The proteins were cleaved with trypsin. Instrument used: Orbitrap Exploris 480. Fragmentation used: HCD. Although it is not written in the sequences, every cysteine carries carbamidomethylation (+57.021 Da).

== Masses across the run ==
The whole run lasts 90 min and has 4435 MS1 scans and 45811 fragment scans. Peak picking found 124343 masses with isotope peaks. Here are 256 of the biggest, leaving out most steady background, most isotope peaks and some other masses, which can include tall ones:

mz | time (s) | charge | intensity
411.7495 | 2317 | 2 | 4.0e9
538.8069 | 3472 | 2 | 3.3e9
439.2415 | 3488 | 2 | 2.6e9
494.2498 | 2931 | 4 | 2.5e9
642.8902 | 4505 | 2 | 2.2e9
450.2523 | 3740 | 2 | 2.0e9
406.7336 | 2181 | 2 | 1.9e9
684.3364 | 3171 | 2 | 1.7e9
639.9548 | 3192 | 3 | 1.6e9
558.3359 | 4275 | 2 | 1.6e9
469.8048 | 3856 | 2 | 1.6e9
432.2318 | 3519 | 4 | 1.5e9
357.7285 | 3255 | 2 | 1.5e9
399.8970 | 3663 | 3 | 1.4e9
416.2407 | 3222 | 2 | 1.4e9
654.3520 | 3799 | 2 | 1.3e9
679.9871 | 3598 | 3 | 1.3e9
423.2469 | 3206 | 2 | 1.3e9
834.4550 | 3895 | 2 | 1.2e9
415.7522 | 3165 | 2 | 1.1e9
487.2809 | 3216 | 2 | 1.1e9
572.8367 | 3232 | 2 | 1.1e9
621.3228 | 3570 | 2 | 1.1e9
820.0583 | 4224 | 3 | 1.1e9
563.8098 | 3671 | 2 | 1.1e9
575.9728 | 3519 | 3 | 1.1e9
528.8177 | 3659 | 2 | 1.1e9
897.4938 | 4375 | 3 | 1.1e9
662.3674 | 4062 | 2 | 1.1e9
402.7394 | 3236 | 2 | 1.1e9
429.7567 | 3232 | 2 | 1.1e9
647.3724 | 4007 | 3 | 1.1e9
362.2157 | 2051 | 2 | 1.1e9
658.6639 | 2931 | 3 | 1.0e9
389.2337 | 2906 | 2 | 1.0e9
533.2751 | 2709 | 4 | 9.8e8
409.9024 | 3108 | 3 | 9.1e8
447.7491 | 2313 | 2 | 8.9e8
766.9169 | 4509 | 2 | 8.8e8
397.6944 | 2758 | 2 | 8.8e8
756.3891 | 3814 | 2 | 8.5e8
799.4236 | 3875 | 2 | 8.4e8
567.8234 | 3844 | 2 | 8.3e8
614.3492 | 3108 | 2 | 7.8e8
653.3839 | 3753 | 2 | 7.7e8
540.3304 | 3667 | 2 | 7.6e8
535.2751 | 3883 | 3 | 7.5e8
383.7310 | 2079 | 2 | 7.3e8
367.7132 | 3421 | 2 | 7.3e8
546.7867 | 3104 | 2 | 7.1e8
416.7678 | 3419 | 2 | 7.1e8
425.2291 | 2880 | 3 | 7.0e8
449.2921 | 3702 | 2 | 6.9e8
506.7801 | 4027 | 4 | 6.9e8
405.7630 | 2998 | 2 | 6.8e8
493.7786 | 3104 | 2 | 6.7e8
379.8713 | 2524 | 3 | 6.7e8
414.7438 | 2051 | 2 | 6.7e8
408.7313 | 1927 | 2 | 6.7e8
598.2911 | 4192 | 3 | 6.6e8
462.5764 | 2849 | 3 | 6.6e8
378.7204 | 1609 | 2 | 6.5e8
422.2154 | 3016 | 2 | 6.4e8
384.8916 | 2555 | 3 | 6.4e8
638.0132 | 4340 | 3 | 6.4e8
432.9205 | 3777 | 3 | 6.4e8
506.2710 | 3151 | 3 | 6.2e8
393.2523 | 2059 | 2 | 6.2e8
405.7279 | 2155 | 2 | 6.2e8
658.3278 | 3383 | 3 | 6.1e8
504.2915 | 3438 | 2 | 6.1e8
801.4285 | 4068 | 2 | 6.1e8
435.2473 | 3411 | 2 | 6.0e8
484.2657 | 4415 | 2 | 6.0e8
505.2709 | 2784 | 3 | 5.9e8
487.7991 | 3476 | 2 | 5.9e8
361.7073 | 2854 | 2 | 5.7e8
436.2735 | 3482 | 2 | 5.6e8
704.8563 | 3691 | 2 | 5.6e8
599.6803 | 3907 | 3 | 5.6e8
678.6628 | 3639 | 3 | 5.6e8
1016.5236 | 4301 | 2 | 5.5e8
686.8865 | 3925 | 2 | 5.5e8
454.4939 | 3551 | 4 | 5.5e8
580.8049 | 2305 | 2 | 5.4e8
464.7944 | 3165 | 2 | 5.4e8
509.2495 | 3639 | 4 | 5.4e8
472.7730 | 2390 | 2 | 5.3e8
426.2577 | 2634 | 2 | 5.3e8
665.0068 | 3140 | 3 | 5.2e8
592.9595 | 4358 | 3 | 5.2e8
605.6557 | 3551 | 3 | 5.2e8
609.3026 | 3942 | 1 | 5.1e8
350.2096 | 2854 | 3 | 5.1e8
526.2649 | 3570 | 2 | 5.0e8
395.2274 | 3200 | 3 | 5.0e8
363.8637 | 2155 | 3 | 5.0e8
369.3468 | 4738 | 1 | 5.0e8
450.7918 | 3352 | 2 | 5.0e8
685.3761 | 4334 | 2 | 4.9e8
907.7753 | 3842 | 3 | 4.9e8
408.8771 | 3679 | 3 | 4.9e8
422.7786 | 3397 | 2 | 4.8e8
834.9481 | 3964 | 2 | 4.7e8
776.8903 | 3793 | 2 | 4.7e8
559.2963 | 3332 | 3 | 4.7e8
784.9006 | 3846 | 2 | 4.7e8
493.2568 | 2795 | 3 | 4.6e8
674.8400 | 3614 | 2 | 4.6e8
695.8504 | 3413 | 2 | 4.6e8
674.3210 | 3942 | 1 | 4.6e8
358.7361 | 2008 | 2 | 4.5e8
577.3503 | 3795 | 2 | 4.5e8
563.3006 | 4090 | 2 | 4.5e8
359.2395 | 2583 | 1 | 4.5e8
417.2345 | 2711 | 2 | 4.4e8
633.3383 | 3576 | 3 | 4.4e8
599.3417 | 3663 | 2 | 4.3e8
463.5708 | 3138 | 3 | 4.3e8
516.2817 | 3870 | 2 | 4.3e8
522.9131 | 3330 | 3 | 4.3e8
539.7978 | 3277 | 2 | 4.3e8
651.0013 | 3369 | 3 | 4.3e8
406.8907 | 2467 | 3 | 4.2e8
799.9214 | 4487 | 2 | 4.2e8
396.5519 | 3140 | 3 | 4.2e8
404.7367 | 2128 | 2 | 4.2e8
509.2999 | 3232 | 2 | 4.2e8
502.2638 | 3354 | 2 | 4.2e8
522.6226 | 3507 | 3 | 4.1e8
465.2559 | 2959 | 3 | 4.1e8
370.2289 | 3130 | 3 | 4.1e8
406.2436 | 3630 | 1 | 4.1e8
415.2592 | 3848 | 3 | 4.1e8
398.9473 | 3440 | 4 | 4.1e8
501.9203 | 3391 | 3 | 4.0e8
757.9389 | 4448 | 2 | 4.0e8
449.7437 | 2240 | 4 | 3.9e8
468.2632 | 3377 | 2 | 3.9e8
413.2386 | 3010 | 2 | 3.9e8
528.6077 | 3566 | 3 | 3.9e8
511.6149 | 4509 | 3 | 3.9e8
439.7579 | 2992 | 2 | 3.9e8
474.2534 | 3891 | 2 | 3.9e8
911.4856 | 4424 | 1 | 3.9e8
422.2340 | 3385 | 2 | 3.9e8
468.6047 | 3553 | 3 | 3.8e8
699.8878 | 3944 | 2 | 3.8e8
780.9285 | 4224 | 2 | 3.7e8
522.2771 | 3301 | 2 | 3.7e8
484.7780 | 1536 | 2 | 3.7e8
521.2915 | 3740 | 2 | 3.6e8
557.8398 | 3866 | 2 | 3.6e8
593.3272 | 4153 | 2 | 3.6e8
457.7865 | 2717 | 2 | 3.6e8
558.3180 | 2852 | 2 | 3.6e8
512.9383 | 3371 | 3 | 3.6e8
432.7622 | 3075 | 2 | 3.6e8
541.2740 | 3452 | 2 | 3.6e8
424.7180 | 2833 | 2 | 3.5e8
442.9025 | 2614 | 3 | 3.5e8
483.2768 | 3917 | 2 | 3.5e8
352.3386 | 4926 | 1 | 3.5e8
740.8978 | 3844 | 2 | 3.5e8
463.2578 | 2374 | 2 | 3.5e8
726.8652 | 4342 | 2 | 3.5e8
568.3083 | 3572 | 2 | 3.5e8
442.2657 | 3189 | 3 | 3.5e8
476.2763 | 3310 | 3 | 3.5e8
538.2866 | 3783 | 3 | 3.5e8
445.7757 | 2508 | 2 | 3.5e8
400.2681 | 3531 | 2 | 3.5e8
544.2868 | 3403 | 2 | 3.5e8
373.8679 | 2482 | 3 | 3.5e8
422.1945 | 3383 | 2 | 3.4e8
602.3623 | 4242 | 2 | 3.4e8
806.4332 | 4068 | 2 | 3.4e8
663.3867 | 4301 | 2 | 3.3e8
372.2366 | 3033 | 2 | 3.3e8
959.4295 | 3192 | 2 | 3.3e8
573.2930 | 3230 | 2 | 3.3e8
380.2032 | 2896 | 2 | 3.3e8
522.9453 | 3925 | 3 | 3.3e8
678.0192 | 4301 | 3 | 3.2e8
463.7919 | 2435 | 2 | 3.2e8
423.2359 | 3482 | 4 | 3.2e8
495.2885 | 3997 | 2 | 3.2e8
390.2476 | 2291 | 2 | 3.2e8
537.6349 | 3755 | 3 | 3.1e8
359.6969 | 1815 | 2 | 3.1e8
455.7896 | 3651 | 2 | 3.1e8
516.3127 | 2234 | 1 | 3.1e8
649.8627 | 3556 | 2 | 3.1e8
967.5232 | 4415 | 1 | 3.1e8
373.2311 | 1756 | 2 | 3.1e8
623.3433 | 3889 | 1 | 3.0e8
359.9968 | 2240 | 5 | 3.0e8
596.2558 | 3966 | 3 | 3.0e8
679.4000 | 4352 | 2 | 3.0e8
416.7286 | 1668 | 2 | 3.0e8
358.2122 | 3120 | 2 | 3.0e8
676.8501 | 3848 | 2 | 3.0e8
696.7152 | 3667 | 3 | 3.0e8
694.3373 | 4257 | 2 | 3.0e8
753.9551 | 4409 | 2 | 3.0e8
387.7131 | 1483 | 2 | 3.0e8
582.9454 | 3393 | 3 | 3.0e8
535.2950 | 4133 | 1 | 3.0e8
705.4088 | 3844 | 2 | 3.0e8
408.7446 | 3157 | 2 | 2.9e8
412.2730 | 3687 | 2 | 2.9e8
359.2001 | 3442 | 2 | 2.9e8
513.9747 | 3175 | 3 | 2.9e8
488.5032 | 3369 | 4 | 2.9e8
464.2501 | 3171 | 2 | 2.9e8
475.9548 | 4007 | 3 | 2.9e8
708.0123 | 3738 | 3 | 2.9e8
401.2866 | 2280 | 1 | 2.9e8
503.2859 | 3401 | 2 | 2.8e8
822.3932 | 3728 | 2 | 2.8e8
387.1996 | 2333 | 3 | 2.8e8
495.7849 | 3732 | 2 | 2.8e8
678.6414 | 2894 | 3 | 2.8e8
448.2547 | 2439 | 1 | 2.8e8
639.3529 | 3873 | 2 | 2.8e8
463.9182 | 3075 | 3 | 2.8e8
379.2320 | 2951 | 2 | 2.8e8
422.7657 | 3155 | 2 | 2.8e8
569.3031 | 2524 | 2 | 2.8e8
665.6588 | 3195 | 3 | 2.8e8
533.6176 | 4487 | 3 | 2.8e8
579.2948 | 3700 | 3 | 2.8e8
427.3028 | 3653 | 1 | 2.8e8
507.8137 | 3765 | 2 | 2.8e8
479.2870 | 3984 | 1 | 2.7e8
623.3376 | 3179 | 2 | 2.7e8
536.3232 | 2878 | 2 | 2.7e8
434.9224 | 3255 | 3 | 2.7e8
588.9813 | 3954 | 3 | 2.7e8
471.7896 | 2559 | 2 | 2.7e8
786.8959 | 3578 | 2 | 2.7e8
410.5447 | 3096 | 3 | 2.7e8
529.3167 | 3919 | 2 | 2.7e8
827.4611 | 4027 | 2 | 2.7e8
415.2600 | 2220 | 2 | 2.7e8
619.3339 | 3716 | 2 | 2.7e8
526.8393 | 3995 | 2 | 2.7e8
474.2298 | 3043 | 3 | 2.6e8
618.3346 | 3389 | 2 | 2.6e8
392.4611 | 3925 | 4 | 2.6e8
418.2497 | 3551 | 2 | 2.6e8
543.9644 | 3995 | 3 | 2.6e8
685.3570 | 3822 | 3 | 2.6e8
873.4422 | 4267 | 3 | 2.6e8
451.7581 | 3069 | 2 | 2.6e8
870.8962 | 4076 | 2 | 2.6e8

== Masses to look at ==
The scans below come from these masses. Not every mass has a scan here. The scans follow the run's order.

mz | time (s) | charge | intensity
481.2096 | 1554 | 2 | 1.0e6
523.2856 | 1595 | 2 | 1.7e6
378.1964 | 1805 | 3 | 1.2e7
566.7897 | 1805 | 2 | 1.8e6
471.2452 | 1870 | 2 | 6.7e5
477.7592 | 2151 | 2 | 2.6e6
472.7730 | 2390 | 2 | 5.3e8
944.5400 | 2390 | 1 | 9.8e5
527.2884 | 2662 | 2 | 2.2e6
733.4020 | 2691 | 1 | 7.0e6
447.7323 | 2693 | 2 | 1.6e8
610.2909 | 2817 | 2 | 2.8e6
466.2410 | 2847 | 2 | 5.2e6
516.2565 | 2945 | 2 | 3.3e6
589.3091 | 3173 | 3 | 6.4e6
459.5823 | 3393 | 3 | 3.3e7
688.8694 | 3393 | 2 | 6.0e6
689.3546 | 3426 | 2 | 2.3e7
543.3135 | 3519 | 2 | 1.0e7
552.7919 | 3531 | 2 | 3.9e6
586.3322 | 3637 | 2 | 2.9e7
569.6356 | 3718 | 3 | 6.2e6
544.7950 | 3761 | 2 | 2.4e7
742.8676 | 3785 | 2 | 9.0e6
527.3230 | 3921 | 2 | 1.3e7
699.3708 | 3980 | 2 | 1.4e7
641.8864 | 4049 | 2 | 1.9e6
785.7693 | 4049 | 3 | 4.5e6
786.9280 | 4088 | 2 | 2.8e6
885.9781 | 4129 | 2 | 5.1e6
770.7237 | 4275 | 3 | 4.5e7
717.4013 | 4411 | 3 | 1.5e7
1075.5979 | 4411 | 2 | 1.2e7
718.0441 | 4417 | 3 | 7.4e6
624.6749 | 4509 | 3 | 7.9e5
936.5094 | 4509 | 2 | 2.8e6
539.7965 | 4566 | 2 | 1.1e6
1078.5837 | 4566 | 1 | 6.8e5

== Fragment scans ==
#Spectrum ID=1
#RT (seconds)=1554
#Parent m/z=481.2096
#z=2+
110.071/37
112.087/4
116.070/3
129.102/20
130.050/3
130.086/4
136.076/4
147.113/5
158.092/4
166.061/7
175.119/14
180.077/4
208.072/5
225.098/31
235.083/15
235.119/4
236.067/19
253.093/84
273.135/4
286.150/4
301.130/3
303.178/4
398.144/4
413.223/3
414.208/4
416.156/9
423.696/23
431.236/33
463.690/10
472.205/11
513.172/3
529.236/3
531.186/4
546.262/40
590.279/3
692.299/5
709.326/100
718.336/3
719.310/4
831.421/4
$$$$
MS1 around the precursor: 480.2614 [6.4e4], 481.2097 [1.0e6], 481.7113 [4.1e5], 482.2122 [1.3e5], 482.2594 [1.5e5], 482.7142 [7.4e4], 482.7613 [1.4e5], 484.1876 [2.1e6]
Candidates:
* DHYDQQR (confidence 99%)
Fragment annotation: imm(H) = 110.07, imm(R-NH3) = 112.09, imm(Y) = 136.08, y1-NH3+ = 158.09, y1+ = 175.12, a2+ = 225.10, b2-H2O+ = 235.08, b2+ = 253.09, HY-CO internal = 273.14, y2-NH3+ = 286.15, HY internal = 301.13, y2+ = 303.18, b3-H2O+ = 398.14, y3-H2O+ = 413.22, y3-NH3+ = 414.21, b3+ = 416.16, y6++ = 423.70, y3+ = 431.24, prec-H2O++ = 472.21, b4-H2O+ = 513.17, y4-NH3+ = 529.24, b4+ = 531.19, y4+ = 546.26, y5-NH3+ = 692.30, y5+ = 709.33

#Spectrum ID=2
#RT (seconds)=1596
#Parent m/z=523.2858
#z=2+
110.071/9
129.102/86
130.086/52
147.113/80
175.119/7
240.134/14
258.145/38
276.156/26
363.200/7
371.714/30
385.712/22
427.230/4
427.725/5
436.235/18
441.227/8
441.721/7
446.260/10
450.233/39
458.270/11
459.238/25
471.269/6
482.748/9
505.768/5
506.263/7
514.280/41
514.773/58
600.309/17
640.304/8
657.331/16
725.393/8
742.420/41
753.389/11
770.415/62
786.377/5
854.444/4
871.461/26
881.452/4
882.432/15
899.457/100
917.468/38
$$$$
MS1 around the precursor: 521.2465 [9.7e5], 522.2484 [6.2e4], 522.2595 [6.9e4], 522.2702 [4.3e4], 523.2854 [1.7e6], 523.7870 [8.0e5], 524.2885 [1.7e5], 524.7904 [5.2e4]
Candidates:
* KGREEGLEK (confidence 99%)
Fragment annotation: y1-H2O+ = 129.10, y1-NH3+ = 130.09, y1+ = 147.11, y2-H2O+ = 258.15, y2+ = 276.16, b7++ = 385.71, b8-H2O++ = 441.23, b8-NH3++ = 441.72, y4+ = 446.26, b8++ = 450.23, y8++ = 459.24, b4+ = 471.27, prec-H2O++ = 514.28, prec-NH3++ = 514.77, b5+ = 600.31, b6-NH3+ = 640.30, b6+ = 657.33, a7+ = 742.42, b7-NH3+ = 753.39, b7+ = 770.42, a8+ = 871.46, b8-H2O+ = 881.45, b8-NH3+ = 882.43, b8+ = 899.46, y8+ = 917.47

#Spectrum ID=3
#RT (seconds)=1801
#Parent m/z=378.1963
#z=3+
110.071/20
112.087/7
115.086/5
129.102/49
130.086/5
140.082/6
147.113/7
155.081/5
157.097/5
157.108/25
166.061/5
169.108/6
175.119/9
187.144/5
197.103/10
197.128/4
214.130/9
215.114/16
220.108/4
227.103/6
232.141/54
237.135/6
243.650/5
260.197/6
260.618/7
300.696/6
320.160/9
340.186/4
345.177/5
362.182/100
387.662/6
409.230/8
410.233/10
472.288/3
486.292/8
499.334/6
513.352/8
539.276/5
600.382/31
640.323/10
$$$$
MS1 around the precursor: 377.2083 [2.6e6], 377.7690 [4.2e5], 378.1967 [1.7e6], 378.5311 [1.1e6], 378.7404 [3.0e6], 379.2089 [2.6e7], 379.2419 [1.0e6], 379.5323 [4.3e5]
Candidates:
* VHGESHPELK (confidence 90%)
Fragment annotation: imm(H) = 110.07, y1-H2O+ = 129.10, y1-NH3+ = 130.09, y1+ = 147.11, b2+ = 237.14, y4++ = 243.65, y2+ = 260.20, y9+++ = 345.18, y4+ = 486.29

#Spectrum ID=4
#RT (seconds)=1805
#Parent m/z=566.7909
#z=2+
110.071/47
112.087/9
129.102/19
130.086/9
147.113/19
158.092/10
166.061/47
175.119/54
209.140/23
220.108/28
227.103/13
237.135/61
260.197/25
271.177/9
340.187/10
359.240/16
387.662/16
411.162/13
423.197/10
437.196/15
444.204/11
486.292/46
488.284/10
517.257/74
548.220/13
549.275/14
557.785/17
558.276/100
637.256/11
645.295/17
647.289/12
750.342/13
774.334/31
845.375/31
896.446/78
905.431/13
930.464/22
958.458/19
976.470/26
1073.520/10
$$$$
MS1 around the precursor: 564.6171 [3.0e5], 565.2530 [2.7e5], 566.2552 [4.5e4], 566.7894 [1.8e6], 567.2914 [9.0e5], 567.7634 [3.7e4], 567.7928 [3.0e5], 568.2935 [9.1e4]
The same neutral mass as scan 3, in a different charge state and at about the same time. Recurring here: that scan's b2+, y1+, y2+ and y4+.
Candidates:
* VHGESHPELK (confidence 99%)
Fragment annotation: imm(H) = 110.07, y1-H2O+ = 129.10, y1-NH3+ = 130.09, y1+ = 147.11, a2+ = 209.14, PE internal = 227.10, b2+ = 237.14, y2+ = 260.20, PEL internal = 340.19, HGES internal = 411.16, b4+ = 423.20, b8++ = 437.20, y4+ = 486.29, y9++ = 517.26, prec-H2O++ = 557.79, prec-NH3++ = 558.28, b6+ = 647.29, y8+ = 896.45

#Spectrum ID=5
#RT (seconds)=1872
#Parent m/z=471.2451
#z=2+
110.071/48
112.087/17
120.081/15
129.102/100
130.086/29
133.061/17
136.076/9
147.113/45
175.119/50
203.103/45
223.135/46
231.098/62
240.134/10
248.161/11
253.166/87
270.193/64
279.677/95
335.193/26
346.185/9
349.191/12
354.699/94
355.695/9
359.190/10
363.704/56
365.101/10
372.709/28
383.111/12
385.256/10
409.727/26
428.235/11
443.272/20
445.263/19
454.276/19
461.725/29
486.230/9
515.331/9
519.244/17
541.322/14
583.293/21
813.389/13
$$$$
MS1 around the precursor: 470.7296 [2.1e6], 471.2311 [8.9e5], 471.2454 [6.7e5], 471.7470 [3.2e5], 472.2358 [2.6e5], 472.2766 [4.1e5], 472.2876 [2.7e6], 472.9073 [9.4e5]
Candidates:
* KDHEWVK (confidence 45%)
* something unlisted (confidence 55%)
Fragment annotation: imm(H) = 110.07, y1-H2O+ = 129.10, y1-NH3+ = 130.09, y1+ = 147.11, y6+ = 813.39

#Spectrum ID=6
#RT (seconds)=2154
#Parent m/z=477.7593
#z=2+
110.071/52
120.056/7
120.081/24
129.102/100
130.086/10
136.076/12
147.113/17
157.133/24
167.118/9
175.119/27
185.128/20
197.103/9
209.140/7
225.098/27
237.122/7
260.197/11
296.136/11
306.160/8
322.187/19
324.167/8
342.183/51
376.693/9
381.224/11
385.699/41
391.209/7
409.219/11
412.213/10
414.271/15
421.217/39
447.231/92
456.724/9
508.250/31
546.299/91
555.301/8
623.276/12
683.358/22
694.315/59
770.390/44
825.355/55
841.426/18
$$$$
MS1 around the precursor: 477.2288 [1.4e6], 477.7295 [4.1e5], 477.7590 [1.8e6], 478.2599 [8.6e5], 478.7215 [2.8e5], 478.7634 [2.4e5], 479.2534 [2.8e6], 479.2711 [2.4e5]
Candidates:
* IASHVGTNR (confidence 99%)
Fragment annotation: imm(H) = 110.07, a2+ = 157.13, b2-H2O+ = 167.12, y1+ = 175.12, b2+ = 185.13, SH-CO internal = 197.10, SH internal = 225.10, ASH internal = 296.14, SHV internal = 324.17, y6++ = 342.18, y7-H2O++ = 376.69, a4+ = 381.22, y7++ = 385.70, b4-H2O+ = 391.21, b4+ = 409.22, y8-H2O++ = 412.21, y8++ = 421.22, y4+ = 447.23, y5+ = 546.30, y6+ = 683.36, y7+ = 770.39, y8+ = 841.43

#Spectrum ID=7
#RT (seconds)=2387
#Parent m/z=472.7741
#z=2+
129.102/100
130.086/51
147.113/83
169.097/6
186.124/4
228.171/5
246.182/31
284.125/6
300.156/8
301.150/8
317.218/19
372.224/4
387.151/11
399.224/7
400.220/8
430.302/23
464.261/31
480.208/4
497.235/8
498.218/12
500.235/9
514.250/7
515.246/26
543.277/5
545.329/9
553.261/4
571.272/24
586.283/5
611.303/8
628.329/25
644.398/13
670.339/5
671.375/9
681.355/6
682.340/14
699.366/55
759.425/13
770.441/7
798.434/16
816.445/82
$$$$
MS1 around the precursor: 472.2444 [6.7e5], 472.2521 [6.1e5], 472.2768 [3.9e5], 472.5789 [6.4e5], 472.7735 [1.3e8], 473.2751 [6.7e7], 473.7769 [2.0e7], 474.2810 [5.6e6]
Candidates:
* KGDVDLAVK (confidence 99%)
Fragment annotation: y1-H2O+ = 129.10, y1-NH3+ = 130.09, y1+ = 147.11, b2-NH3+ = 169.10, b2+ = 186.12, y2-H2O+ = 228.17, y2+ = 246.18, b3-NH3+ = 284.13, DLA internal = 300.16, b3+ = 301.15, y3+ = 317.22, a4+ = 372.22, GDVD internal = 387.15, VDLA internal = 399.22, b4+ = 400.22, y4+ = 430.30, prec-NH3++ = 464.26, b5-H2O+ = 497.24, b5-NH3+ = 498.22, b5+ = 515.25, y5+ = 545.33, b6-NH3+ = 611.30, b6+ = 628.33, y6+ = 644.40, a7+ = 671.38, b7-H2O+ = 681.36, b7-NH3+ = 682.34, b7+ = 699.37, y7+ = 759.43, a8+ = 770.44, b8+ = 798.43, y8+ = 816.45

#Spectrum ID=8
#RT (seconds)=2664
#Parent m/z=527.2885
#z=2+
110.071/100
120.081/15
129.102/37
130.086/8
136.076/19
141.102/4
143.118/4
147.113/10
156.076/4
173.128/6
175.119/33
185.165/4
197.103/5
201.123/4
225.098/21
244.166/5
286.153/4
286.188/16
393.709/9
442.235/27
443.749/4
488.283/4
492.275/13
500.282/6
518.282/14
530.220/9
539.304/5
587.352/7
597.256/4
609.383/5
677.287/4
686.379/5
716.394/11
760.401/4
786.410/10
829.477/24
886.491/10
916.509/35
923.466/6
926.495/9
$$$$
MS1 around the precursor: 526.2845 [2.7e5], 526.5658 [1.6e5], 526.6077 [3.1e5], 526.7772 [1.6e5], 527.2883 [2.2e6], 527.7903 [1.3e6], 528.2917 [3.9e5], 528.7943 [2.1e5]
Candidates:
* HSIEVVVDR (confidence 99%)
Fragment annotation: imm(H) = 110.07, SI-CO internal = 173.13, y1+ = 175.12, a2+ = 197.10, SI internal = 201.12, b2+ = 225.10, y4+ = 488.28, prec-H2O++ = 518.28, y5+ = 587.35, y6+ = 716.39, y7+ = 829.48, y8+ = 916.51

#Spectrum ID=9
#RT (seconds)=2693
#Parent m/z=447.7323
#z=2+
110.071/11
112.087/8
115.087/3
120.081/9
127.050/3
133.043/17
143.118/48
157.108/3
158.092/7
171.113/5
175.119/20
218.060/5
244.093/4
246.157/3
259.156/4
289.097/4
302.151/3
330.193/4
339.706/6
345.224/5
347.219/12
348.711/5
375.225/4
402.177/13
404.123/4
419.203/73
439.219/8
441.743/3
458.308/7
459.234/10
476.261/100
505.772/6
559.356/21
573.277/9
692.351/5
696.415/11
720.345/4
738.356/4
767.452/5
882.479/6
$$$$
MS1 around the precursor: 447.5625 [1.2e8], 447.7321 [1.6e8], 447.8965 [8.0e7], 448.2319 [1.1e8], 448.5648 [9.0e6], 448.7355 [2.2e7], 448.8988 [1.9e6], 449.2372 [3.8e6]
Candidates:
* RFDPGFR (confidence 98%)
Fragment annotation: imm(R-NH3) = 112.09, imm(F) = 120.08, y1-H2O+ = 157.11, y1-NH3+ = 158.09, y1+ = 175.12, PGF internal = 302.15, b3-NH3+ = 402.18, b3+ = 419.20, prec-NH3++ = 439.22, y4-NH3+ = 459.23, y4+ = 476.26, b5+ = 573.28, a6+ = 692.35, b6+ = 720.35, y6+ = 738.36
Probably co-isolated: GICGADAHTIVAR [z=3] - b2+ = 171.11, y2+ = 246.16, y3+ = 345.22, y4+ = 458.31, y5+ = 559.36, y6+ = 696.42, y7+ = 767.45, y8+ = 882.48

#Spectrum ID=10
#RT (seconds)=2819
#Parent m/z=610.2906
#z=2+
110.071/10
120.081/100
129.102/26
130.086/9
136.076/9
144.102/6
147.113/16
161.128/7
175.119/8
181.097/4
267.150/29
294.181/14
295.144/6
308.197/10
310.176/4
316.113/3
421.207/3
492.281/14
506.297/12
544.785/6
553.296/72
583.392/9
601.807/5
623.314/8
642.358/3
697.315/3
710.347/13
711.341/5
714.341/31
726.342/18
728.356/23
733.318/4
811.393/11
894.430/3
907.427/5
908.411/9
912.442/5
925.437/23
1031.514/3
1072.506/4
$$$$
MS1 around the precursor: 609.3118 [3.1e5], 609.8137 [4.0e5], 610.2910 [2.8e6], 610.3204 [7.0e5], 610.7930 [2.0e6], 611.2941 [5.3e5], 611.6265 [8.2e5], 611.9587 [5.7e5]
Candidates:
* FFNTSGQQYK (confidence 99%)
Fragment annotation: imm(F) = 120.08, y1-H2O+ = 129.10, y1-NH3+ = 130.09, imm(Y) = 136.08, y1+ = 147.11, a2+ = 267.15, b2+ = 295.14, y2+ = 310.18, y3-NH3+ = 421.21, y5+ = 623.31, y6+ = 710.35, y7+ = 811.39, y8-H2O+ = 907.43, y8-NH3+ = 908.41, y8+ = 925.44, y9+ = 1072.51

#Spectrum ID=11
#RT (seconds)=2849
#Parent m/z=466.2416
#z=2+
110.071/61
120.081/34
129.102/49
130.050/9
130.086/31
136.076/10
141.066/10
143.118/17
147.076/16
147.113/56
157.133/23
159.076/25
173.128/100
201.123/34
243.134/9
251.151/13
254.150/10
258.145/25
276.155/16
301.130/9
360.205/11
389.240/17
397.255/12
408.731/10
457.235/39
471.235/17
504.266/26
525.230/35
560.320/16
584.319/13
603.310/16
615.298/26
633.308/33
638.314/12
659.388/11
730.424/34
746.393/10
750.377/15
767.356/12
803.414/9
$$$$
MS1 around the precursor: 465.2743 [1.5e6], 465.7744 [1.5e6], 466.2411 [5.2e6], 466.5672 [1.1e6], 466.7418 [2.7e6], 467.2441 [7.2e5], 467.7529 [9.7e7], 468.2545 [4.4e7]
Candidates:
* QGLEDLEK (confidence 99%)
Fragment annotation: y1-H2O+ = 129.10, y1-NH3+ = 130.09, y1+ = 147.11, y2-H2O+ = 258.15, y2+ = 276.16, y3+ = 389.24, prec-H2O++ = 457.24, y4+ = 504.27, b5-H2O+ = 525.23, y5-H2O+ = 615.30, y5+ = 633.31, b6-H2O+ = 638.31, y6+ = 746.39, b7-H2O+ = 767.36, y7+ = 803.41

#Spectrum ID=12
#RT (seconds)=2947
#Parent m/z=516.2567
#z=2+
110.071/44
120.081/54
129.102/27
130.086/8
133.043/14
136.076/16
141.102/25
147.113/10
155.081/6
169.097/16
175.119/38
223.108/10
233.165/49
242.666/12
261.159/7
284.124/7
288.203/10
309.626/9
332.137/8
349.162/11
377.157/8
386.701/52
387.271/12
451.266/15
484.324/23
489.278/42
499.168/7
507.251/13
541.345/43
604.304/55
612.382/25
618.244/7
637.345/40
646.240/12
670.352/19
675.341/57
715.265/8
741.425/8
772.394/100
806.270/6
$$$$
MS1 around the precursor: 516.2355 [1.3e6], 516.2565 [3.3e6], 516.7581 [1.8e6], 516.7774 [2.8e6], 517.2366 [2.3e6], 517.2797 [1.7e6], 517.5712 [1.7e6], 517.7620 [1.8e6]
Candidates:
* EGAHWYLR (confidence 98%)
Fragment annotation: imm(H) = 110.07, imm(Y) = 136.08, y1+ = 175.12, y2+ = 288.20, b4-H2O+ = 377.16, y3+ = 451.27, prec-H2O++ = 507.25, y4+ = 637.35
Probably co-isolated: SGCHGFCEAGPLVR [z=3] - y3+ = 387.27, y4+ = 484.32, b5+ = 499.17, y5+ = 541.35, y6+ = 612.38, b6+ = 646.24, y7+ = 741.43, b7+ = 806.27

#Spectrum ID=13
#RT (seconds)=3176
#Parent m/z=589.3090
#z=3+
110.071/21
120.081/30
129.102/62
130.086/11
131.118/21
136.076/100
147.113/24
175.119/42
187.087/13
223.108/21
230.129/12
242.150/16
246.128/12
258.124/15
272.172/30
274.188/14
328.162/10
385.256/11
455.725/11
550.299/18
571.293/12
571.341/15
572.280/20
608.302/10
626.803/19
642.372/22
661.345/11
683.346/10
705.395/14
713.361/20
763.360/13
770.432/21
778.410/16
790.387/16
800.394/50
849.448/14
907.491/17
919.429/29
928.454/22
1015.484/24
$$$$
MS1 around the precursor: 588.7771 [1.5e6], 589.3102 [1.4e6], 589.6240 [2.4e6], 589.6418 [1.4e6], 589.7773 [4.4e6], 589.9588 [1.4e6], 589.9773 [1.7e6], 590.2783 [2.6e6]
Candidates:
* EFKVEANVGSPQVAYK (confidence 60%)
* something unlisted (confidence 40%)
Fragment annotation: imm(F) = 120.08, y1-H2O+ = 129.10, y1-NH3+ = 130.09, imm(Y) = 136.08, y1+ = 147.11, y6+ = 705.40, b7-H2O+ = 800.39, y8+ = 849.45

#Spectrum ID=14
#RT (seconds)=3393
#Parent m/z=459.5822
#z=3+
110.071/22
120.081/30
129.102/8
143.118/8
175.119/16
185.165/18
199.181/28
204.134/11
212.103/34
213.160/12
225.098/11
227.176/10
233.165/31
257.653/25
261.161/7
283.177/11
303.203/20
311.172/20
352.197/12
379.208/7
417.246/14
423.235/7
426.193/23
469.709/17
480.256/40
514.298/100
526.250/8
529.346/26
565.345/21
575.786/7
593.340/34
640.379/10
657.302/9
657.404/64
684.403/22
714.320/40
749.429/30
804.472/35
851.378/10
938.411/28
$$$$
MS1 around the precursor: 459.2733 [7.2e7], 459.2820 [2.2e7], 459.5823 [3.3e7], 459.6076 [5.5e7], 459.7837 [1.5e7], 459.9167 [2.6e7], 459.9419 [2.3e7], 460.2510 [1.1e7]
Candidates:
* ILVISHGYFGDR (confidence 90%)
* LLIVSHGYFGDR (confidence 5%)
The evidence is split between these peptides.
Fragment annotation, taking the likeliest candidate: imm(H) = 110.07, imm(F) = 120.08, y1+ = 175.12, a2+ = 199.18, b2+ = 227.18, y7++ = 426.19, y8++ = 469.71, y9++ = 526.25, y10++ = 575.79, y5+ = 657.30, y6+ = 714.32, y7+ = 851.38, y8+ = 938.41
Probably co-isolated: TLHAGIVGLPNVGK [z=3] - y2+ = 204.13, y3+ = 303.20, b3+ = 352.20, y4+ = 417.25, b4+ = 423.24, b5+ = 480.26, y5+ = 514.30, b6+ = 593.34, y7+ = 684.40, b8+ = 749.43

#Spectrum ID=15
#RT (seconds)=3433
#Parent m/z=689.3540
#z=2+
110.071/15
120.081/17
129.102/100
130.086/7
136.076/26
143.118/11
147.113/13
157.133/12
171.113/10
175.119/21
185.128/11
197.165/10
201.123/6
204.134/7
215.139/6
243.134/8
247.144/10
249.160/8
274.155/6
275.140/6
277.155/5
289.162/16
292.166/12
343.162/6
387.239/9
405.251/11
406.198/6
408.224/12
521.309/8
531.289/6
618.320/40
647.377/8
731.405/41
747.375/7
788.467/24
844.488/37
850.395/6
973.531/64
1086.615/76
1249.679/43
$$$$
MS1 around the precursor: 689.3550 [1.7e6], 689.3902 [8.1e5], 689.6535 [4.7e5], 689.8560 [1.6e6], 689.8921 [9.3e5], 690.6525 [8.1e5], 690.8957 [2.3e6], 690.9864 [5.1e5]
Candidates:
* SGTENTPGIIGFGK (confidence 90%)
Fragment annotation: imm(F) = 120.08, y1-H2O+ = 129.10, y1-NH3+ = 130.09, y1+ = 147.11, y2+ = 204.13, y4+ = 408.22, y5+ = 521.31, y8+ = 788.47

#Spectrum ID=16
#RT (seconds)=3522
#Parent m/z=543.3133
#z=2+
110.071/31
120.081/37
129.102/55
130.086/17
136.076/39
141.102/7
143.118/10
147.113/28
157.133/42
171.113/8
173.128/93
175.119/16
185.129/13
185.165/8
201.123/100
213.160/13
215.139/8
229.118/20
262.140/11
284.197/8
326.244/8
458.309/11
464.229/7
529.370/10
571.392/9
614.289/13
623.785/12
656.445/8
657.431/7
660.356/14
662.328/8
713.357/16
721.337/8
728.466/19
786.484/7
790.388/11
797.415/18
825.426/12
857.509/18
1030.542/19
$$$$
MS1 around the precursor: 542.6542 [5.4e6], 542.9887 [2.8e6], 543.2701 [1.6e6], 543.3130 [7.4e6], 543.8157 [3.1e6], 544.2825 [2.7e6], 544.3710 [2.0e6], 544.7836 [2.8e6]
Candidates:
* DLEAQGLLVK (confidence 99%)
Fragment annotation: y1-H2O+ = 129.10, y1-NH3+ = 130.09, y1+ = 147.11, a2+ = 201.12, b2+ = 229.12, GLL internal = 284.20, LLV internal = 326.24, y5+ = 529.37, y6+ = 657.43, y7+ = 728.47, y8+ = 857.51

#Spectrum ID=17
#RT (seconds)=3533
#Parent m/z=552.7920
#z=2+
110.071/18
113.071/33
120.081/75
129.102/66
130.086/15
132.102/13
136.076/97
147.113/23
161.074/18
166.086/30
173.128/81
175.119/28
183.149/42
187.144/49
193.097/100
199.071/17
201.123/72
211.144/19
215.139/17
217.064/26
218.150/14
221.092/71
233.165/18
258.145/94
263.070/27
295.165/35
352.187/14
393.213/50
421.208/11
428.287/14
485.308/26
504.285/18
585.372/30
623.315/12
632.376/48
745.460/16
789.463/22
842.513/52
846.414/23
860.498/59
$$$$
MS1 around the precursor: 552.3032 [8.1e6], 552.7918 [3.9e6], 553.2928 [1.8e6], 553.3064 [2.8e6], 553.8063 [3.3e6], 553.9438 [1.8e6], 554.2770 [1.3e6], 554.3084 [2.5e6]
Candidates:
* M[Oxidation]DPIFGPIAK (confidence 99%)
Fragment annotation: imm(F) = 120.08, y1-H2O+ = 129.10, y1-NH3+ = 130.09, y1+ = 147.11, b2-CH4SO+ = 199.07, y2-NH3+ = 201.12, y2+ = 218.15, b2+ = 263.07, y4+ = 428.29, y5+ = 485.31, y6+ = 632.38, y7+ = 745.46, y8+ = 842.51

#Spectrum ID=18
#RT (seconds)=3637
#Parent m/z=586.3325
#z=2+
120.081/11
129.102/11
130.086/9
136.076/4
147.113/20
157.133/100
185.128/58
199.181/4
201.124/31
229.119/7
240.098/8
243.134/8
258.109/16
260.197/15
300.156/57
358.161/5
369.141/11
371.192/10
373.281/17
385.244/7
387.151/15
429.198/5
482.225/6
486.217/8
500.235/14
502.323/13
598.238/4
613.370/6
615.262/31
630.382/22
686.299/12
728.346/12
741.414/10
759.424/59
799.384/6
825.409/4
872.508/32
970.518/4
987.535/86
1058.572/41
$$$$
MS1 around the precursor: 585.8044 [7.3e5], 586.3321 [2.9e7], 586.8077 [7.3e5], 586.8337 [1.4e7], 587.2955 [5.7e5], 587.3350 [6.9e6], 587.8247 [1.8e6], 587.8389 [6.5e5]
Candidates:
* LADIEQEILK (confidence 99%)
Fragment annotation: y1-H2O+ = 129.10, y1-NH3+ = 130.09, y1+ = 147.11, a2+ = 157.13, b2+ = 185.13, DI-CO internal = 201.12, DI internal = 229.12, EQ-H2O internal = 240.10, IE internal = 243.13, EQ internal = 258.11, y2+ = 260.20, b3+ = 300.16, DIE internal = 358.16, EQE-H2O internal = 369.14, IEQ internal = 371.19, y3+ = 373.28, EQE internal = 387.15, ADIE internal = 429.20, DIEQ internal = 486.22, IEQE internal = 500.24, y4+ = 502.32, y5+ = 630.38, y6-H2O+ = 741.41, y6+ = 759.42, b7+ = 799.38, y7+ = 872.51, y8-NH3+ = 970.52, y8+ = 987.54, y9+ = 1058.57

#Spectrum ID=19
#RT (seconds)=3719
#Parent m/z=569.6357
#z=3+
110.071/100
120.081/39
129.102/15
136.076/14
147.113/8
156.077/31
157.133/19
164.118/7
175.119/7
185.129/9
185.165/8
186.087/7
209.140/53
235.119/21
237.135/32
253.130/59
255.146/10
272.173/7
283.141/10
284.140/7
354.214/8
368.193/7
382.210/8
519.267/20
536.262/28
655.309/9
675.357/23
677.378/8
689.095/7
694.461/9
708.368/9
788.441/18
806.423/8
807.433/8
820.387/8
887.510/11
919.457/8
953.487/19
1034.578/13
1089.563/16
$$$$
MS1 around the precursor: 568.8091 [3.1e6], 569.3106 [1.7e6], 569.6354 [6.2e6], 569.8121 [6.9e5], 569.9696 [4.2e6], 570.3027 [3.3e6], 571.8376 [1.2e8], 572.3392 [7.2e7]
Candidates:
* HVGPGAVGLVFHPWPH (confidence 99%)
Fragment annotation: imm(H) = 110.07, imm(F) = 120.08, y1+ = 156.08, a2+ = 209.14, y2-H2O+ = 235.12, b2+ = 237.14, y2+ = 253.13, GPGA internal = 283.14, PW internal = 284.14, PGAVG internal = 382.21, b6+ = 519.27, y4+ = 536.26, b8+ = 675.36, b9+ = 788.44, y6+ = 820.39, b10+ = 887.51, y7+ = 919.46, b11+ = 1034.58, y9+ = 1089.56

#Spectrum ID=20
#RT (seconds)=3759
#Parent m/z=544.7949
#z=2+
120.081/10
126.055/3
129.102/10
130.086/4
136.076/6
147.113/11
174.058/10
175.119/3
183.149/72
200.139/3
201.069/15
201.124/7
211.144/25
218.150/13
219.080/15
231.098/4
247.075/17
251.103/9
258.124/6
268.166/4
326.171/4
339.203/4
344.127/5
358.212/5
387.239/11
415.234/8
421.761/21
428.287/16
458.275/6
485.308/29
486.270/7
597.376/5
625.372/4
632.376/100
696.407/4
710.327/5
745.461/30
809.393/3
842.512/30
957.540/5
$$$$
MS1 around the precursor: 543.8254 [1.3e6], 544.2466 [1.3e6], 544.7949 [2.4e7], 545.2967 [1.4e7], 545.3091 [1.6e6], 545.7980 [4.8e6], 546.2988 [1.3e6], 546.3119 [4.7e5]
Compared with scan 17, this peptide measures about 15.99 Da lighter. The peaks in common include scan 17's y1+, y2+, y4+, y5+, y6+, y7+ and y8+. Shifted by that mass: that scan's b2+ to 247.08.
Candidates:
* MDPIFGPIAK (confidence 99%)
Fragment annotation: imm(F) = 120.08, y1-H2O+ = 129.10, y1-NH3+ = 130.09, y1+ = 147.11, PI-CO internal = 183.15, y2-H2O+ = 200.14, y2-NH3+ = 201.12, PI internal = 211.14, y2+ = 218.15, a2+ = 219.08, b2+ = 247.08, GPI internal = 268.17, DPI internal = 326.17, GPIA internal = 339.20, b3+ = 344.13, PIF internal = 358.21, PIFG internal = 415.23, y8++ = 421.76, y4+ = 428.29, y5+ = 485.31, PIFGPI internal = 625.37, y6+ = 632.38, y7+ = 745.46, y8+ = 842.51, y9+ = 957.54

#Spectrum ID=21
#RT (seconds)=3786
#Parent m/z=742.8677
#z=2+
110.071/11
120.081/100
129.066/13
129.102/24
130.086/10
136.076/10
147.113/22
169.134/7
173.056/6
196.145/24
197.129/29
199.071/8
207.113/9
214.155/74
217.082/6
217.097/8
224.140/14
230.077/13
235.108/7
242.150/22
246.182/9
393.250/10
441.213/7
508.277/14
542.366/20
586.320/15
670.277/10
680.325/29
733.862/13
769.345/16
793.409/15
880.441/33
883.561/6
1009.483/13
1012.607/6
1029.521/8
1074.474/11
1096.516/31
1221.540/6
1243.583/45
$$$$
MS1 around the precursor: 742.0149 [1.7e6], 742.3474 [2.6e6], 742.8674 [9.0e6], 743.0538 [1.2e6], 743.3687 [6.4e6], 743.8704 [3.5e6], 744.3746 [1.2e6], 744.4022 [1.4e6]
Candidates:
* QIFSESLGDDFVK (confidence 99%)
Fragment annotation: imm(F) = 120.08, y1-H2O+ = 129.10, y1-NH3+ = 130.09, y1+ = 147.11, GD internal = 173.06, SE-H2O internal = 199.07, FS-CO internal = 207.11, a2+ = 214.16, SE internal = 217.08, FS-H2O internal = 217.10, b2-H2O+ = 224.14, FS internal = 235.11, b2+ = 242.15, y2+ = 246.18, y3+ = 393.25, y4+ = 508.28, y6+ = 680.33, prec-H2O++ = 733.86, y7+ = 793.41, y8+ = 880.44, y9+ = 1009.48, b10-H2O+ = 1074.47, y10+ = 1096.52, b11-H2O+ = 1221.54, y11+ = 1243.58

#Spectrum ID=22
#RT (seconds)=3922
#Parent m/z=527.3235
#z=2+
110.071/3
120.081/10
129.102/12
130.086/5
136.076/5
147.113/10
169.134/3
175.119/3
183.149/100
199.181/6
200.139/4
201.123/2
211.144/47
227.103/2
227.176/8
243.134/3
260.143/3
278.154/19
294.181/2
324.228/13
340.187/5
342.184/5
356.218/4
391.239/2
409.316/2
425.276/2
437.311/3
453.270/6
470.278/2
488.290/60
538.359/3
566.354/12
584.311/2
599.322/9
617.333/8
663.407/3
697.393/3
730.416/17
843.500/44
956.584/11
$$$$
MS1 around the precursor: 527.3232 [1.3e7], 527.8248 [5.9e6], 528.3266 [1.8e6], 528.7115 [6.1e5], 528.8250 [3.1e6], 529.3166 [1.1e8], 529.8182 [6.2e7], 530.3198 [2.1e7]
Candidates:
* PILLEPIMK (confidence 99%)
Fragment annotation: y1-H2O+ = 129.10, y1-NH3+ = 130.09, y1+ = 147.11, a2+ = 183.15, IL-CO internal = 199.18, b2+ = 211.14, EP internal = 227.10, IL internal = 227.18, LE internal = 243.13, y2-H2O+ = 260.14, y2+ = 278.15, b3+ = 324.23, LEP internal = 340.19, PIM internal = 342.18, LLE internal = 356.22, y3+ = 391.24, a4+ = 409.32, b4+ = 437.31, LLEP internal = 453.27, y8-NH3++ = 470.28, y4+ = 488.29, a5+ = 538.36, b5+ = 566.35, y5-H2O+ = 599.32, y5+ = 617.33, b6+ = 663.41, y6+ = 730.42, y7+ = 843.50, y8+ = 956.58

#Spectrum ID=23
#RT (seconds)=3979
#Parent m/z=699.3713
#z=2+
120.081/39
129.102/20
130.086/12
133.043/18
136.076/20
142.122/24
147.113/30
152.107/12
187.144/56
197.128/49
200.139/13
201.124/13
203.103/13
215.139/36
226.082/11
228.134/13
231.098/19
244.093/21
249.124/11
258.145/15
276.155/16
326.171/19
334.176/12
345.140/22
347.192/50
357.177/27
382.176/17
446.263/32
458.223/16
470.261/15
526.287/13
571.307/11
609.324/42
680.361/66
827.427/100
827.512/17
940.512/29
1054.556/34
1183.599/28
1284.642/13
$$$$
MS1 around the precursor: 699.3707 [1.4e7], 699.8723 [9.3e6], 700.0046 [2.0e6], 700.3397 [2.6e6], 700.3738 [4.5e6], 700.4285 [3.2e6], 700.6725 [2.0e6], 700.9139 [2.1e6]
Candidates:
* LTENLFAYVAEK (confidence 99%)
Fragment annotation: imm(F) = 120.08, y1-H2O+ = 129.10, y1-NH3+ = 130.09, imm(Y) = 136.08, y1+ = 147.11, a2+ = 187.14, b2-H2O+ = 197.13, NL-CO internal = 200.14, TE-CO internal = 203.10, b2+ = 215.14, EN-H2O internal = 226.08, NL internal = 228.13, TE internal = 231.10, EN internal = 244.09, y2-H2O+ = 258.15, y2+ = 276.16, b3-H2O+ = 326.17, AYV internal = 334.18, TEN internal = 345.14, y3+ = 347.19, ENL internal = 357.18, FAY internal = 382.18, y4+ = 446.26, b4+ = 458.22, b5+ = 571.31, y5+ = 609.32, y6+ = 680.36, y7+ = 827.43, y8+ = 940.51, y9+ = 1054.56, y10+ = 1183.60, y11+ = 1284.64

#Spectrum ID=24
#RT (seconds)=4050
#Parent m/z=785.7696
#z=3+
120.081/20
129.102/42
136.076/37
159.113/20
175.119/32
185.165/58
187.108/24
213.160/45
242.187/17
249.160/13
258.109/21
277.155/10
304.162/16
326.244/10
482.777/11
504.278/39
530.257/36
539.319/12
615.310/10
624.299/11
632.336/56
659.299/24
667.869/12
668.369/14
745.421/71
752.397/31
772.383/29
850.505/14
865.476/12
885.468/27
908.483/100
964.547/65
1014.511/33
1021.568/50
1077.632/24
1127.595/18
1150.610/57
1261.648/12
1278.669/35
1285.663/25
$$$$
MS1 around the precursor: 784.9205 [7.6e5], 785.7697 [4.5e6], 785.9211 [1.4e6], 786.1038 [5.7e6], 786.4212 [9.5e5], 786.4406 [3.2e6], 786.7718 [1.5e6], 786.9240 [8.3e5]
Candidates:
* VIIKPSPDNIQELYLQSLER (confidence 99%)
Fragment annotation: imm(Y) = 136.08, y1+ = 175.12, a2+ = 185.17, b2+ = 213.16, IK internal = 242.19, LY-CO internal = 249.16, QE internal = 258.11, LY internal = 277.16, y2+ = 304.16, b3+ = 326.24, b9++ = 482.78, y4+ = 504.28, b10++ = 539.32, y5-NH3+ = 615.31, PSPDNI internal = 624.30, y5+ = 632.34, b12++ = 667.87, b12++ isotope = 668.37, y6+ = 745.42, b8+ = 850.51, y7+ = 908.48, b9+ = 964.55, y8+ = 1021.57, b10+ = 1077.63, y9+ = 1150.61, y10-NH3+ = 1261.65, y10+ = 1278.67

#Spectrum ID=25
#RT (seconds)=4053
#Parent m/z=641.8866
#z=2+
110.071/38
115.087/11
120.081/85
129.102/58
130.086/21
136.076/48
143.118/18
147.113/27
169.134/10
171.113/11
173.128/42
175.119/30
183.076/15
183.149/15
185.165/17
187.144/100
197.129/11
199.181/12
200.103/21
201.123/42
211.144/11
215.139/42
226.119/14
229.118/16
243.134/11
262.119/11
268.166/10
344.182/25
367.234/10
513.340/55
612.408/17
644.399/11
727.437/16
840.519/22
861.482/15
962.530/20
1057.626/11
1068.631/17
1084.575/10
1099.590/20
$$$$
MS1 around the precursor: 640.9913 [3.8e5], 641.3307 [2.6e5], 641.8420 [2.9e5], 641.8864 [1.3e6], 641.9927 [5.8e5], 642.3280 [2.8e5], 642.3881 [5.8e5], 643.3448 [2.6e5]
Candidates:
* TIEVIDVPGLVK (confidence 99%)
Fragment annotation: y1-H2O+ = 129.10, y1-NH3+ = 130.09, y1+ = 147.11, a2+ = 187.14, b2-H2O+ = 197.13, b2+ = 215.14, PGL internal = 268.17, b3+ = 344.18, VPGL internal = 367.23, y5+ = 513.34, y6+ = 612.41, y7+ = 727.44, y8+ = 840.52, y10+ = 1068.63

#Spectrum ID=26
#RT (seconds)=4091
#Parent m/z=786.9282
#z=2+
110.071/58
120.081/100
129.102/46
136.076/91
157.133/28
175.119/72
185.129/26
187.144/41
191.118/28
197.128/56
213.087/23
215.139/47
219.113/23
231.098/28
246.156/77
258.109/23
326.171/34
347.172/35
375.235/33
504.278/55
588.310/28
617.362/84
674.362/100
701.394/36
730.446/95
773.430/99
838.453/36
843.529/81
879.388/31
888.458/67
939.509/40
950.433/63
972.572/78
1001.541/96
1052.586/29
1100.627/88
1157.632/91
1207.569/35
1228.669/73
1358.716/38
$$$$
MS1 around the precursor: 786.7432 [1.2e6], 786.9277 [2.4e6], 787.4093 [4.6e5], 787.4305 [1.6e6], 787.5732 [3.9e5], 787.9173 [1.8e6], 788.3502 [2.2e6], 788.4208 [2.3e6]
Candidates:
* LTEEQELLLESLR (confidence 50%)
* LTEEQELLIESLR (confidence 50%)
Mass alone cannot separate the I and L versions.
Fragment annotation, taking the likeliest candidate: y1+ = 175.12, a2+ = 187.14, b2-H2O+ = 197.13, b2+ = 215.14, b3-H2O+ = 326.17, y3+ = 375.24, y4+ = 504.28, y5+ = 617.36, y6+ = 730.45, y7+ = 843.53, y8+ = 972.57, y9+ = 1100.63, y11+ = 1358.72

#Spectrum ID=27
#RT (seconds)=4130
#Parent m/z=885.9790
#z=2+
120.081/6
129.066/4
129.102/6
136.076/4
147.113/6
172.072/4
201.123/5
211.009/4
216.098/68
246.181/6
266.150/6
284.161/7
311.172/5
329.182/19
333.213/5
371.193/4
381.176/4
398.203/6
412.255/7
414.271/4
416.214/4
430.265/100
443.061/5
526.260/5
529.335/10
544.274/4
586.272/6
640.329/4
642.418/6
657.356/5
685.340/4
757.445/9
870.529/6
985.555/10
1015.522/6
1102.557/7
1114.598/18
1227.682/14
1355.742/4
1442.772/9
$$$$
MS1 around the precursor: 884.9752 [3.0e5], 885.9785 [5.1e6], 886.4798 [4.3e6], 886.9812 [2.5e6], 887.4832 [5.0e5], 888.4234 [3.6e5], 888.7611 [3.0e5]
Candidates:
* TNLSQLEDIDLVPSVK (confidence 99%)
Fragment annotation: y1-H2O+ = 129.10, y1+ = 147.11, LS internal = 201.12, b2+ = 216.10, y2+ = 246.18, VPS-H2O internal = 266.15, VPS internal = 284.16, b3-H2O+ = 311.17, b3+ = 329.18, y3+ = 333.21, QLE internal = 371.19, b4-H2O+ = 398.20, y4-H2O+ = 412.26, b4+ = 416.21, y4+ = 430.27, b5-H2O+ = 526.26, y5+ = 529.34, b5+ = 544.27, b6-NH3+ = 640.33, y6+ = 642.42, b6+ = 657.36, y7+ = 757.45, y8+ = 870.53, y9+ = 985.56, y10+ = 1114.60, y11+ = 1227.68, y12+ = 1355.74, y13+ = 1442.77

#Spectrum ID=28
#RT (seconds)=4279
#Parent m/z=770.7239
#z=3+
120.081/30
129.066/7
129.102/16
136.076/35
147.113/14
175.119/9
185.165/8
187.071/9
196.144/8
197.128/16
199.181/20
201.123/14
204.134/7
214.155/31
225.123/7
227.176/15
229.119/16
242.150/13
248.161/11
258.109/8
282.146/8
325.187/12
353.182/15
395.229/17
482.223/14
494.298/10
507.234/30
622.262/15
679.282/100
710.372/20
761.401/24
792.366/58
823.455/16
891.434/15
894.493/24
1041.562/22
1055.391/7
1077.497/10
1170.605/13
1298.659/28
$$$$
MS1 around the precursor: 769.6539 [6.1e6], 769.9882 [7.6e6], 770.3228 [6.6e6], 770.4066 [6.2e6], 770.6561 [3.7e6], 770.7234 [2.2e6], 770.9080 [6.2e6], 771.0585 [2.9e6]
Candidates:
* ILFYNTLFDENAACHLALGK (confidence 60%)
* something unlisted (confidence 40%)
Fragment annotation: imm(F) = 120.08, y1-H2O+ = 129.10, imm(Y) = 136.08, y1+ = 147.11, a2+ = 199.18, y2+ = 204.13, b2+ = 227.18

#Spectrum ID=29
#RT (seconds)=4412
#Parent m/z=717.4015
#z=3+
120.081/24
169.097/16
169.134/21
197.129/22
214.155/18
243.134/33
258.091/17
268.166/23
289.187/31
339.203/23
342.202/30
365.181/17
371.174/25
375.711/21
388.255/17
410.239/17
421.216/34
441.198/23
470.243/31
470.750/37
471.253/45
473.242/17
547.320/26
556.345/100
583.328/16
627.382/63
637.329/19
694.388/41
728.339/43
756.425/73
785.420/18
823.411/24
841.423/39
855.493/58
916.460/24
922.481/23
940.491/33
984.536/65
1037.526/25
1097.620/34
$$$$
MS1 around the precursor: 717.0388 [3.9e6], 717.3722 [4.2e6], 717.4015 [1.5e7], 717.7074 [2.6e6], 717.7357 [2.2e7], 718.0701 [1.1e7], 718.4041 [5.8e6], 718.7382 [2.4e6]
Candidates:
* QLASAPCIVLLEVEAPAVAAK (confidence 99%)
Fragment annotation: AP internal = 169.10, a2+ = 214.16, LE internal = 243.13, PC internal = 258.09, PAV internal = 268.17, y3+ = 289.19, APAV internal = 339.20, LEV internal = 342.20, PCI internal = 371.17, y4+ = 388.26, PAVAA internal = 410.24, PCIV internal = 470.24, b5+ = 471.25, y6+ = 556.35, PCIVL internal = 583.33, y7+ = 627.38, b7+ = 728.34, y8+ = 756.43, b8-H2O+ = 823.41, b8+ = 841.42, y9+ = 855.49, b9-H2O+ = 922.48, b9+ = 940.49, y10+ = 984.54, y11+ = 1097.62

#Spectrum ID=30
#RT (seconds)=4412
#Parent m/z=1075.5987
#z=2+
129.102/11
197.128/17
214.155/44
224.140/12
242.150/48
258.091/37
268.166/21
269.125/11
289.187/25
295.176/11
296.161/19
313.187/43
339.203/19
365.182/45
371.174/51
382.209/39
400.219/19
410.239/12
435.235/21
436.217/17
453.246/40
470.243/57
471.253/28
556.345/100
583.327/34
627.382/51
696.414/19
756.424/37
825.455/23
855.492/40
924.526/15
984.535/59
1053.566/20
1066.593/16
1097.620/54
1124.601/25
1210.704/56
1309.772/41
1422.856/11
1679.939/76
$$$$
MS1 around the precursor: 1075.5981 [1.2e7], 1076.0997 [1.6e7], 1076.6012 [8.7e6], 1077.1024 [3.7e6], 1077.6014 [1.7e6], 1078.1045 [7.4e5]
Same neutral mass as scan 29, at another charge and at about the same time. The peaks in common include that scan's b5+, y3+, y6+, y7+, y8+, y9+, y10+ and y11+.
Candidates:
* QLASAPCIVLLEVEAPAVAAK (confidence 99%)
Fragment annotation: y1-H2O+ = 129.10, a2+ = 214.16, b2-H2O+ = 224.14, b2+ = 242.15, PC internal = 258.09, PAV internal = 268.17, y3+ = 289.19, b3-H2O+ = 295.18, b3-NH3+ = 296.16, b3+ = 313.19, APAV internal = 339.20, PCI internal = 371.17, b4-H2O+ = 382.21, b4+ = 400.22, PAVAA internal = 410.24, b5-H2O+ = 453.25, PCIV internal = 470.24, b5+ = 471.25, y6+ = 556.35, PCIVL internal = 583.33, y7+ = 627.38, PCIVLL internal = 696.41, y8+ = 756.42, y9+ = 855.49, y10+ = 984.54, b10+ = 1053.57, prec-H2O++ = 1066.59, y11+ = 1097.62, y12+ = 1210.70, y13+ = 1309.77, y14+ = 1422.86, y16+ = 1679.94

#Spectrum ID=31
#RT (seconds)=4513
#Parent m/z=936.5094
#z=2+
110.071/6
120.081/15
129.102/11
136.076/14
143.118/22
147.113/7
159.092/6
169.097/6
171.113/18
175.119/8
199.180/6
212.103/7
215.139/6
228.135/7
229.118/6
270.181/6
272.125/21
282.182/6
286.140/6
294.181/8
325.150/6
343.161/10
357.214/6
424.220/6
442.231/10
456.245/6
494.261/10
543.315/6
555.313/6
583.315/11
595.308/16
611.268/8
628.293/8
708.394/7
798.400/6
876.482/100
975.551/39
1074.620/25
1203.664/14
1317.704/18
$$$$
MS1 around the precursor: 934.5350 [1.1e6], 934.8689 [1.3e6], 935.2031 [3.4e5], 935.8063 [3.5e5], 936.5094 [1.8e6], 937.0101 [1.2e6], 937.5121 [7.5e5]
Candidates:
* GIVGDLNEVVPALTAEFK (confidence 99%)
Fragment annotation: imm(F) = 120.08, y1-H2O+ = 129.10, a2+ = 143.12, y1+ = 147.11, PA internal = 169.10, b2+ = 171.11, LT internal = 215.14, LN internal = 228.14, DL internal = 229.12, b3+ = 270.18, VGD internal = 272.13, PAL internal = 282.18, GDL internal = 286.14, y2+ = 294.18, DLN internal = 343.16, ALTA internal = 357.21, b5-H2O+ = 424.22, b5+ = 442.23, LNEV internal = 456.25, y4+ = 494.26, b6+ = 555.31, y5+ = 595.31, y6+ = 708.39, b8+ = 798.40, y8+ = 876.48, y9+ = 975.55, y10+ = 1074.62, y11+ = 1203.66, y12+ = 1317.70

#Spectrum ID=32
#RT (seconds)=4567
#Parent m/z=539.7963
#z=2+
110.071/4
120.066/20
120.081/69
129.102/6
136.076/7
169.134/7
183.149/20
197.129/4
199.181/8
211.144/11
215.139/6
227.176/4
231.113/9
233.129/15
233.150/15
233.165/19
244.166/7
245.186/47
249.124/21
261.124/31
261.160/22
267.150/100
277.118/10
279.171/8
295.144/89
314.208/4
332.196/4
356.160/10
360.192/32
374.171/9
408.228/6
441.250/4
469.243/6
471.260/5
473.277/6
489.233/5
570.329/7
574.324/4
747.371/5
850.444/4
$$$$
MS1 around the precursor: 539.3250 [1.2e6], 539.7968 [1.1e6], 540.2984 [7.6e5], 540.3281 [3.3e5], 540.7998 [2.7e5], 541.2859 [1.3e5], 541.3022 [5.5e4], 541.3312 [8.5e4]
Candidates:
* EFPIPYVLT (confidence 99%)
Fragment annotation: y1+ = 120.07, imm(F) = 120.08, imm(Y) = 136.08, y2-H2O+ = 215.14, y2+ = 233.15, a2+ = 249.12, b2+ = 277.12, y3-H2O+ = 314.21, b3-H2O+ = 356.16, PYV internal = 360.19, b3+ = 374.17, b4-H2O+ = 469.24, PIPY internal = 471.26, IPYV internal = 473.28, PIPYV internal = 570.33, y5-H2O+ = 574.32, b6+ = 747.37

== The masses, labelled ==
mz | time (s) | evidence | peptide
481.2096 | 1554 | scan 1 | DHYDQQR
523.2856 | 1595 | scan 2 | KGREEGLEK
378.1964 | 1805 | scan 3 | VHGESHPELK
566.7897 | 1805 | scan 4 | VHGESHPELK
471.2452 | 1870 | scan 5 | KDHEWVK (only a guess)
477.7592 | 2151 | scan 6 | IASHVGTNR
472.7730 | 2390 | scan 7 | KGDVDLAVK
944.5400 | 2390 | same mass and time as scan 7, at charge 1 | KGDVDLAVK
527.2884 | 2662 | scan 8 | HSIEVVVDR
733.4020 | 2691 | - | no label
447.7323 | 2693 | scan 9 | RFDPGFR
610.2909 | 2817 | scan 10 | FFNTSGQQYK
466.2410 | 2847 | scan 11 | QGLEDLEK
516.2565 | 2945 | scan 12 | EGAHWYLR
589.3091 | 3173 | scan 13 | EFKVEANVGSPQVAYK (uncertain)
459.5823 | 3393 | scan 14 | ILVISHGYFGDR
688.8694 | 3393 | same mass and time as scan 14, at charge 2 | ILVISHGYFGDR
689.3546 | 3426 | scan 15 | SGTENTPGIIGFGK
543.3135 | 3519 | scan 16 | DLEAQGLLVK
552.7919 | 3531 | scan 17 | M[Oxidation]DPIFGPIAK
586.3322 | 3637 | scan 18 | LADIEQEILK
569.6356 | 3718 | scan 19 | HVGPGAVGLVFHPWPH
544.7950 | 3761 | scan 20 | MDPIFGPIAK
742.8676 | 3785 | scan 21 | QIFSESLGDDFVK
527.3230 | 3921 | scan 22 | PILLEPIMK
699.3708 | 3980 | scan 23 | LTENLFAYVAEK
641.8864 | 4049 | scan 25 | TIEVIDVPGLVK
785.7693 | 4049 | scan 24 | VIIKPSPDNIQELYLQSLER
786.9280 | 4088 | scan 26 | LTEEQELLLESLR (I or L uncertain)
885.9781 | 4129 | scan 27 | TNLSQLEDIDLVPSVK
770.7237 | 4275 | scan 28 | ILFYNTLFDENAACHLALGK (uncertain)
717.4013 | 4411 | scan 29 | QLASAPCIVLLEVEAPAVAAK
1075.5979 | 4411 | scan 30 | QLASAPCIVLLEVEAPAVAAK
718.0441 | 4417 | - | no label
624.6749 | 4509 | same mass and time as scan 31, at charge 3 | GIVGDLNEVVPALTAEFK
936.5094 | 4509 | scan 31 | GIVGDLNEVVPALTAEFK
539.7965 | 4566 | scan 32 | EFPIPYVLT
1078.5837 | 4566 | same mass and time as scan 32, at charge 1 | EFPIPYVLT